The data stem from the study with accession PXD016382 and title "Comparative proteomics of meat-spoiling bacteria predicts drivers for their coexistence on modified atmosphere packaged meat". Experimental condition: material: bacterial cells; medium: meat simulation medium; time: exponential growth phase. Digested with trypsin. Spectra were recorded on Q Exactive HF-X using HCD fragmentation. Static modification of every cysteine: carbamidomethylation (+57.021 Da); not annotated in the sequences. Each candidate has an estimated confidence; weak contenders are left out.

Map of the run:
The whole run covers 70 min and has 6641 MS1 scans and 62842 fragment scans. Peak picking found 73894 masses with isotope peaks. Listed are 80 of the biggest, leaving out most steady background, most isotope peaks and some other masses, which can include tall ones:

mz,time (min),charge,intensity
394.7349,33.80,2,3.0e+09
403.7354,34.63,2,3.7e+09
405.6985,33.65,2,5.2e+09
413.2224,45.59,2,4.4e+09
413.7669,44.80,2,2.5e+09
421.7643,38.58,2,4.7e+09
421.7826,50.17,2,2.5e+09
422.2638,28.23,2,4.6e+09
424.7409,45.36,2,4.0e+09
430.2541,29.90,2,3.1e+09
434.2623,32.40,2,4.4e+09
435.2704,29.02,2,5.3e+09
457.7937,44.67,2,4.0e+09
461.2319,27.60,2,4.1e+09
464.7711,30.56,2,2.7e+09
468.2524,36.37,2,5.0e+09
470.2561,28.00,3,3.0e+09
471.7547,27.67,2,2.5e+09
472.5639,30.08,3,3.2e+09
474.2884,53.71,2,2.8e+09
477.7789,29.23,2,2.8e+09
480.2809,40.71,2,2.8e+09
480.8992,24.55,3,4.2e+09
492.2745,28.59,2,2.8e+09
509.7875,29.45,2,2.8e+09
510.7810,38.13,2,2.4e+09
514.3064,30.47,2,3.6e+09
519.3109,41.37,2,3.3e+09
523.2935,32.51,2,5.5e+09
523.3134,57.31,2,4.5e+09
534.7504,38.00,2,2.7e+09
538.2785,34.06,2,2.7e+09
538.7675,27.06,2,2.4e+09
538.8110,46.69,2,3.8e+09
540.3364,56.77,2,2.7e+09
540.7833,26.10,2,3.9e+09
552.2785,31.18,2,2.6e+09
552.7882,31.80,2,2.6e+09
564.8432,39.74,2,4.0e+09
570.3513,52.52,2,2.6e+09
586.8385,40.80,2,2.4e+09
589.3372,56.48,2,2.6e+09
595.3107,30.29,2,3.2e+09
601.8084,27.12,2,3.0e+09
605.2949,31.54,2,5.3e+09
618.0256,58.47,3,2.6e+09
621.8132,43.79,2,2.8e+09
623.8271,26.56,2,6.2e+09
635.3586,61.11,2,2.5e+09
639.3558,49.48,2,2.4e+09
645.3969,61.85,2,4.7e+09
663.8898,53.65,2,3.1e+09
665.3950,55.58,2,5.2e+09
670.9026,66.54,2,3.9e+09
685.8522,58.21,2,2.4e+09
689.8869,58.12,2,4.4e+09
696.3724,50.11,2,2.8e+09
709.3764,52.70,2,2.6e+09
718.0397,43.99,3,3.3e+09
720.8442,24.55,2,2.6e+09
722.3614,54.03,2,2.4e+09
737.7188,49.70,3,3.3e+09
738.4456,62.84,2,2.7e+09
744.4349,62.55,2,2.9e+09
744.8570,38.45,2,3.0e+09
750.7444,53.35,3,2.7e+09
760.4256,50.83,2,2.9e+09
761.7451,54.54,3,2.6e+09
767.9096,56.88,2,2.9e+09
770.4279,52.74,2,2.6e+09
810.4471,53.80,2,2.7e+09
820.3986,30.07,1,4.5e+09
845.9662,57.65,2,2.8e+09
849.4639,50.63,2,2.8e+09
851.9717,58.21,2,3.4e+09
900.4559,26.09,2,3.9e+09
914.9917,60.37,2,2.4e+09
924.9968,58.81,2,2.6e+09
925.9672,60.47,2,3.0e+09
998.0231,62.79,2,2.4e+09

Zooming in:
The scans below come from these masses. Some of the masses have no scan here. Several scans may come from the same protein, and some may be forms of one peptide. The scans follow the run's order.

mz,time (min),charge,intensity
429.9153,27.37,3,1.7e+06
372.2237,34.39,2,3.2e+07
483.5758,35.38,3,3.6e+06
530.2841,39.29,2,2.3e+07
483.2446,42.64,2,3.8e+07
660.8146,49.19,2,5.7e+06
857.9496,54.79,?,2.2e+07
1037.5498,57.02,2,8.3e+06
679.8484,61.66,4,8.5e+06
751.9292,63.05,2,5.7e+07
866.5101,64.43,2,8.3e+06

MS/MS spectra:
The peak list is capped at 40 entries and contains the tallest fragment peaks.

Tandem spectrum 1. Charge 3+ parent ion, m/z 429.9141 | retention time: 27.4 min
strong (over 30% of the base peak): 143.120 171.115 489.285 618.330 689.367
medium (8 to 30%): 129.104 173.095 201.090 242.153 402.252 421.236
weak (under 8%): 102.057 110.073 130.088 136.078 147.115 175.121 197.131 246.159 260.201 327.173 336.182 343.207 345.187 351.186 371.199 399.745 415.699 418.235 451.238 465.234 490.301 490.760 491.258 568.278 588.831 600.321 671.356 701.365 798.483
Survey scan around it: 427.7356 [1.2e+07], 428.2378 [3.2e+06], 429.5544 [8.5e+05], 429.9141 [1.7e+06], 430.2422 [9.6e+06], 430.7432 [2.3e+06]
Sequences that fit:
#1 EYNKKEHVIK, probability 30%
Source protein: Uncharacterized protein (CNY62_01375, A0A1D2KSW1, Brochothrix thermosphacta), if the peptide is right
Assignments:
* 147.115 = y(1)
* 260.201 = y(2)
* 465.234 = b(7)++
* 130.088 = y(1)-NH3
* 102.057 = a(1)
* 110.073 = imm. H
* 136.078 = imm. Y

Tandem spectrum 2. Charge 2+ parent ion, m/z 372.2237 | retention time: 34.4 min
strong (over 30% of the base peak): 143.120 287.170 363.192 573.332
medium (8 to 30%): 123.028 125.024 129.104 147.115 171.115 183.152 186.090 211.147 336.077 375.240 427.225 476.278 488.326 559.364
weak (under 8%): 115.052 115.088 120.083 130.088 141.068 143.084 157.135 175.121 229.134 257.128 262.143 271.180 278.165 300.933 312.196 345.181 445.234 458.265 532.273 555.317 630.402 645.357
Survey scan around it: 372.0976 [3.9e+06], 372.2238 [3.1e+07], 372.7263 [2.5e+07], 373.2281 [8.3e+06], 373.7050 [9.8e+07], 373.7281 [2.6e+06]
Sequences that fit:
#1 GIPLTDK, probability 90%
Source protein: Ribosomal RNA small subunit methyltransferase G (rsmG, A0AAW9JVH6)
Assignments:
* 147.115 = y(1)
* 262.143 = y(2)
* 363.192 = y(3)
* 476.278 = y(4)
* 573.332 = y(5)
* 287.170 = y(5)++
* 171.115 = b(2)
* 129.104 = y(1)-H2O
* 130.088 = y(1)-NH3
* 345.181 = y(3)-H2O
* 458.265 = y(4)-H2O
* 555.317 = y(5)-H2O
* 278.165 = y(5)-H2O++
* 143.120 = a(2)
* 183.152 = int(IP-CO)
* 211.147 = int(IP)
* 312.196 = int(PLT)
* 427.225 = int(PLTD)

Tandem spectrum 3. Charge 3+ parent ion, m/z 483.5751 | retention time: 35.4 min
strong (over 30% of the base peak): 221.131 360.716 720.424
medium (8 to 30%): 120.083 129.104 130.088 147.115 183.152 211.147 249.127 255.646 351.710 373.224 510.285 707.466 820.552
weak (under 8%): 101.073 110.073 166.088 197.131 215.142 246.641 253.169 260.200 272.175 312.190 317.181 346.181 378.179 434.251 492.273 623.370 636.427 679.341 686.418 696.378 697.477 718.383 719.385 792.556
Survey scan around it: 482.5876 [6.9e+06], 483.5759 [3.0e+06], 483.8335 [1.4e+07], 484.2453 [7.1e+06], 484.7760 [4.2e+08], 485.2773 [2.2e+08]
Sequences that fit:
#1 ELSQNPTYGFHR, probability 45%
#2 YYAVPWYTETR, probability 5%
The evidence is split between these peptides.
Source protein: Helix-turn-helix domain-containing protein (RAK27_10285, A0AAW9JZK2), if the peptide is right
Assignments for the leading candidate:
* 679.341 = y(5)
* 215.142 = a(2)
* 110.073 = imm. H
* 120.083 = imm. F

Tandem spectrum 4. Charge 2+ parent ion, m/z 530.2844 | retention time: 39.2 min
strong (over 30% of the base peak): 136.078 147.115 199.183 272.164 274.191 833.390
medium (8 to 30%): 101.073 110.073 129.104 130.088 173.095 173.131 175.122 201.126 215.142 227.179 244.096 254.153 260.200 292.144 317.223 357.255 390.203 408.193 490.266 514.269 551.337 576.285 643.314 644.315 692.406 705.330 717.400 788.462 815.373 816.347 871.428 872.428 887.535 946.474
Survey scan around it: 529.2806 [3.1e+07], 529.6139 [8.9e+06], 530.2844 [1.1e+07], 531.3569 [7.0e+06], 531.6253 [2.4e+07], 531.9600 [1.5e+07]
Sequences that fit:
#1 LLQEWNEK, probability 99%
Source protein: Ribosomal RNA small subunit methyltransferase G (rsmG, A0AAW9JVH6)
Assignments:
* 147.115 = y(1)
* 390.203 = y(3)
* 576.285 = y(4)
* 705.330 = y(5)
* 833.390 = y(6)
* 946.474 = y(7)
* 227.179 = b(2)
* 129.104 = y(1)-H2O
* 130.088 = y(1)-NH3
* 815.373 = y(6)-H2O
* 408.193 = y(6)-H2O++
* 199.183 = a(2)
* 101.073 = imm. Q
Probable co-eluting peptide: RIEDELDYPGHIK (3+), giving y(2) 260.200, b(4) 514.269, y(5) 551.337, b(5) 643.314, b(7) 871.428

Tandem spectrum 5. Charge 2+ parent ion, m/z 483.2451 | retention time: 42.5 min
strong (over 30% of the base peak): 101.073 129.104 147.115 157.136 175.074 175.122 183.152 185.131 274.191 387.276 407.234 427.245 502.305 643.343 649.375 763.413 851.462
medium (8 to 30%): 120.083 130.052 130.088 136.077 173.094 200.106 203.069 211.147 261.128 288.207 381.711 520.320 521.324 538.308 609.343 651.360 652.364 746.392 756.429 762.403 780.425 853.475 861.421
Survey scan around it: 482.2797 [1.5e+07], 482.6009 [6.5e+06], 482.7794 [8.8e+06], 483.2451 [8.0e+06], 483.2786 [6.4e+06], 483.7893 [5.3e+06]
Sequences that fit:
#1 DSNFDIVR, probability 99%
Source protein: Phosphate/phosphite/phosphonate ABC transporter substrate-binding protein (RAK27_07230, A0AAW9JT57)
Assignments:
* 175.122 = y(1)
* 274.191 = y(2)
* 387.276 = y(3)
* 502.305 = y(4)
* 649.375 = y(5)
* 763.413 = y(6)
* 203.069 = b(2)
* 746.392 = y(6)-NH3
* 175.074 = a(2)
* 120.083 = imm. F

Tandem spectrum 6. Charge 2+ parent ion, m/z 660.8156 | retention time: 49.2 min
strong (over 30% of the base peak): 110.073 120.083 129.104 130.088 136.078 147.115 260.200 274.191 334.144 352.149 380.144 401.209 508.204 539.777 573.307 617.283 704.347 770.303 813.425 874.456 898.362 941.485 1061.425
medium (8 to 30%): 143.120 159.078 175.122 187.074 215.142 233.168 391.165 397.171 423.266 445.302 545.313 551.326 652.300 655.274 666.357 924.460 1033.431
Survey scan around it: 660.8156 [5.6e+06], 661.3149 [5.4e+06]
Sequences that fit:
#1 [Gln->pyro-Glu]-QMHQFDQYLK, probability 99%
Source protein: Ribosomal RNA small subunit methyltransferase G (rsmG, A0AAW9JVH6)
Assignments:
* 147.115 = y(1)
* 260.200 = y(2)
* 423.266 = y(3)
* 551.326 = y(4)
* 666.357 = y(5)
* 813.425 = y(6)
* 941.485 = y(7)
* 539.777 = y(8)++
* 380.144 = b(3)
* 508.204 = b(4)
* 655.274 = b(5)
* 770.303 = b(6)
* 898.362 = b(7)
* 1061.425 = b(8)
* 129.104 = y(1)-H2O
* 130.088 = y(1)-NH3
* 924.460 = y(7)-NH3
* 352.149 = a(3)
* 1033.431 = a(8)
* 652.300 = prec-NH3++
* 391.165 = int(QFD)
* 397.171 = int(MHQ)
* 110.073 = imm. H
* 120.083 = imm. F
* 136.078 = imm. Y

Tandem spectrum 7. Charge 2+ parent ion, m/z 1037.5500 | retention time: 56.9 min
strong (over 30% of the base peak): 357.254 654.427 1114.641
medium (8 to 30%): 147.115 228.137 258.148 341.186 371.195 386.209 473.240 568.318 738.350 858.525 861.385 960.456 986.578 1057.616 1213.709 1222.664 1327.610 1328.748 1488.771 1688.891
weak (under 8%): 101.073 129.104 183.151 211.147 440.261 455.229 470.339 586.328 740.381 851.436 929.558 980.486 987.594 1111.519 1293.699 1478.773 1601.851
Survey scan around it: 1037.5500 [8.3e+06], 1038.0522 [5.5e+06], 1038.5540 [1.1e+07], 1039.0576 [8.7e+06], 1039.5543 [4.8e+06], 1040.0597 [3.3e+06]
Sequences that fit:
#1 TGVQSLCDVGAGAGFPSIPLK, probability 99%
Source protein: Ribosomal RNA small subunit methyltransferase G (rsmG, A0AAW9JVH6)
Assignments:
* 147.115 = y(1)
* 357.254 = y(3)
* 470.339 = y(4)
* 654.427 = y(6)
* 858.525 = y(8)
* 929.558 = y(9)
* 986.578 = y(10)
* 1057.616 = y(11)
* 1114.641 = y(12)
* 1213.709 = y(13)
* 1328.748 = y(14)
* 1488.771 = y(15)
* 1601.851 = y(16)
* 1688.891 = y(17)
* 258.148 = b(3)
* 386.209 = b(4)
* 473.240 = b(5)
* 586.328 = b(6)
* 861.385 = b(8)
* 960.456 = b(9)
* 129.104 = y(1)-H2O
* 455.229 = b(5)-H2O
* 568.318 = b(6)-H2O
* 183.151 = int(IP-CO)
* 211.147 = int(IP)
* 228.137 = int(VQ)
* 101.073 = imm. Q

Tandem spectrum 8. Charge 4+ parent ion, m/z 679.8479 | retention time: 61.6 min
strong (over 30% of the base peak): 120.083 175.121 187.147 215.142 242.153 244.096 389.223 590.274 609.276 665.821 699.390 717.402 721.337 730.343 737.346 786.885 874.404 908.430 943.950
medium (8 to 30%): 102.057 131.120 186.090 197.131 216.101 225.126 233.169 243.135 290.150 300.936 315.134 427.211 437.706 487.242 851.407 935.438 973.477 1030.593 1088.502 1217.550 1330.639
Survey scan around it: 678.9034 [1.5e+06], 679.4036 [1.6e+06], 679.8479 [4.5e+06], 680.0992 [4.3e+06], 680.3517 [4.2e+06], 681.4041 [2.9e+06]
Sequences that fit:
#1 IQFLNTLANELELEDVHFYHDR, probability 99%
Source protein: Ribosomal RNA small subunit methyltransferase G (rsmG, A0AAW9JVH6)
Assignments:
* 175.121 = y(1)
* 290.150 = y(2)
* 427.211 = y(3)
* 590.274 = y(4)
* 737.346 = y(5)
* 874.404 = y(6)
* 437.706 = y(6)++
* 973.477 = y(7)
* 487.242 = y(7)++
* 1088.502 = y(8)
* 1217.550 = y(9)
* 609.276 = y(9)++
* 1330.639 = y(10)
* 665.821 = y(10)++
* 730.343 = y(11)++
* 786.885 = y(12)++
* 851.407 = y(13)++
* 908.430 = y(14)++
* 943.950 = y(15)++
* 242.153 = b(2)
* 389.223 = b(3)
* 717.402 = b(6)
* 721.337 = y(11)-H2O++
* 935.438 = y(15)-NH3++
* 225.126 = b(2)-NH3
* 699.390 = b(6)-H2O
* 186.090 = int(AN)
* 187.147 = int(TL-CO)
* 197.131 = int(TL-H2O)
* 215.142 = int(TL)
* 216.101 = int(NT)
* 243.135 = int(EL)
* 244.096 = int(NE)
* 315.134 = int(ANE)
* 102.057 = imm. E
* 120.083 = imm. F

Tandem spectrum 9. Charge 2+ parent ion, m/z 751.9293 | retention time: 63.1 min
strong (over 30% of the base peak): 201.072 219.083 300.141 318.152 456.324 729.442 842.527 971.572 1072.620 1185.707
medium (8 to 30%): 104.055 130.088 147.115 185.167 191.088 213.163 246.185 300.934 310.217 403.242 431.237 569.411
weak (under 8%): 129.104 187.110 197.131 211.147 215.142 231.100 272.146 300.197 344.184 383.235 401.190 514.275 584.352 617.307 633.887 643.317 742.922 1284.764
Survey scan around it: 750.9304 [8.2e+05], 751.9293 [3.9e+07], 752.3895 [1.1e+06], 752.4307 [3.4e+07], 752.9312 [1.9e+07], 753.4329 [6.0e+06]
Sequences that fit:
#1 MSVLTELCLPLVK, probability 99%
Source protein: Ribosomal RNA small subunit methyltransferase G (rsmG, A0AAW9JVH6)
Assignments:
* 147.115 = y(1)
* 246.185 = y(2)
* 456.324 = y(4)
* 569.411 = y(5)
* 729.442 = y(6)
* 842.527 = y(7)
* 971.572 = y(8)
* 1072.620 = y(9)
* 1185.707 = y(10)
* 1284.764 = y(11)
* 219.083 = b(2)
* 318.152 = b(3)
* 431.237 = b(4)
* 129.104 = y(1)-H2O
* 130.088 = y(1)-NH3
* 584.352 = y(10)-H2O++
* 633.887 = y(11)-H2O++
* 201.072 = b(2)-H2O
* 300.141 = b(3)-H2O
* 514.275 = b(5)-H2O
* 643.317 = b(6)-H2O
* 191.088 = a(2)
* 403.242 = a(4)
* 742.922 = prec-H2O++
* 185.167 = int(VL-CO)
* 187.110 = int(SV)
* 197.131 = int(LT-H2O)
* 211.147 = int(LP)
* 213.163 = int(VL)
* 215.142 = int(LT)
* 231.100 = int(TE)
* 300.197 = int(SVL)
* 310.217 = int(PLV)
* 344.184 = int(LTE)
* 104.055 = imm. M

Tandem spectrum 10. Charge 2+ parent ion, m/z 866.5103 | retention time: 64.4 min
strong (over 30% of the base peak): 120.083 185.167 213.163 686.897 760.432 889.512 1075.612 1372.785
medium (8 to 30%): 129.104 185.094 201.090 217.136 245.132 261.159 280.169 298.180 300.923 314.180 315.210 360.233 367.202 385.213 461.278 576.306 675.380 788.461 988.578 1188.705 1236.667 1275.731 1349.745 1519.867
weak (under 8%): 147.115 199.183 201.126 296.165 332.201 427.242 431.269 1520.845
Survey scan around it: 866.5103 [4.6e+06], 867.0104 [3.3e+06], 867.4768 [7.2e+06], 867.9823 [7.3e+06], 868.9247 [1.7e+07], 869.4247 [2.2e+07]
Sequences that fit:
#1 IVFPSLSVTIVDSLNK, probability 99%
Source protein: Ribosomal RNA small subunit methyltransferase G (rsmG, A0AAW9JVH6)
Assignments:
* 147.115 = y(1)
* 261.159 = y(2)
* 461.278 = y(4)
* 576.306 = y(5)
* 675.380 = y(6)
* 788.461 = y(7)
* 889.512 = y(8)
* 988.578 = y(9)
* 1075.612 = y(10)
* 1188.705 = y(11)
* 1275.731 = y(12)
* 1372.785 = y(13)
* 686.897 = y(13)++
* 1519.867 = y(14)
* 760.432 = y(14)++
* 213.163 = b(2)
* 360.233 = b(3)
* 129.104 = y(1)-H2O
* 185.167 = a(2)
* 185.094 = int(PS)
* 201.126 = int(SL)
* 217.136 = int(FP-CO)
* 245.132 = int(FP)
* 280.169 = int(PSL-H2O)
* 298.180 = int(PSL)
* 120.083 = imm. F
Probable co-eluting peptide: EALALSEEFSLLVQGK (2+), giving b(2) 201.090, b(4) 385.213, y(4) 431.269, y(11) 1236.667, y(12) 1349.745

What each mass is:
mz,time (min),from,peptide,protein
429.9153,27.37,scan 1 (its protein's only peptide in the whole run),EYNKKEHVIK (only a guess),"Uncharacterized protein (A0A1D2KSW1), if the peptide is right (rests on one peptide)"
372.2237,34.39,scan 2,GIPLTDK,rsmG
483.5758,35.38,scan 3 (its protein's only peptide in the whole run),ELSQNPTYGFHR (only a guess),"Helix-turn-helix domain-containing protein (A0AAW9JZK2), if the peptide is right (rests on one peptide)"
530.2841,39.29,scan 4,LLQEWNEK,rsmG
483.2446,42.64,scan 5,DSNFDIVR,Phosphate/phosphite/phosphonate ABC transporter substrate-binding protein (A0AAW9JT57)
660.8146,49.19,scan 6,[Gln->pyro-Glu]-QMHQFDQYLK,rsmG
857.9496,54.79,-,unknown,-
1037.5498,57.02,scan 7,TGVQSLCDVGAGAGFPSIPLK,rsmG
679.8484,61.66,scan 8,IQFLNTLANELELEDVHFYHDR,rsmG
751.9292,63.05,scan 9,MSVLTELCLPLVK,rsmG
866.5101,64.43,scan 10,IVFPSLSVTIVDSLNK,rsmG

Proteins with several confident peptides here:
- Scans 2, 4, 6, 7, 8, 9 and 10: 7 peptides of Ribosomal RNA small subunit methyltransferase G (rsmG, A0AAW9JVH6). These scans cover residues 14-38, 69-105, 107-128 and 153-165 of its 238 residues.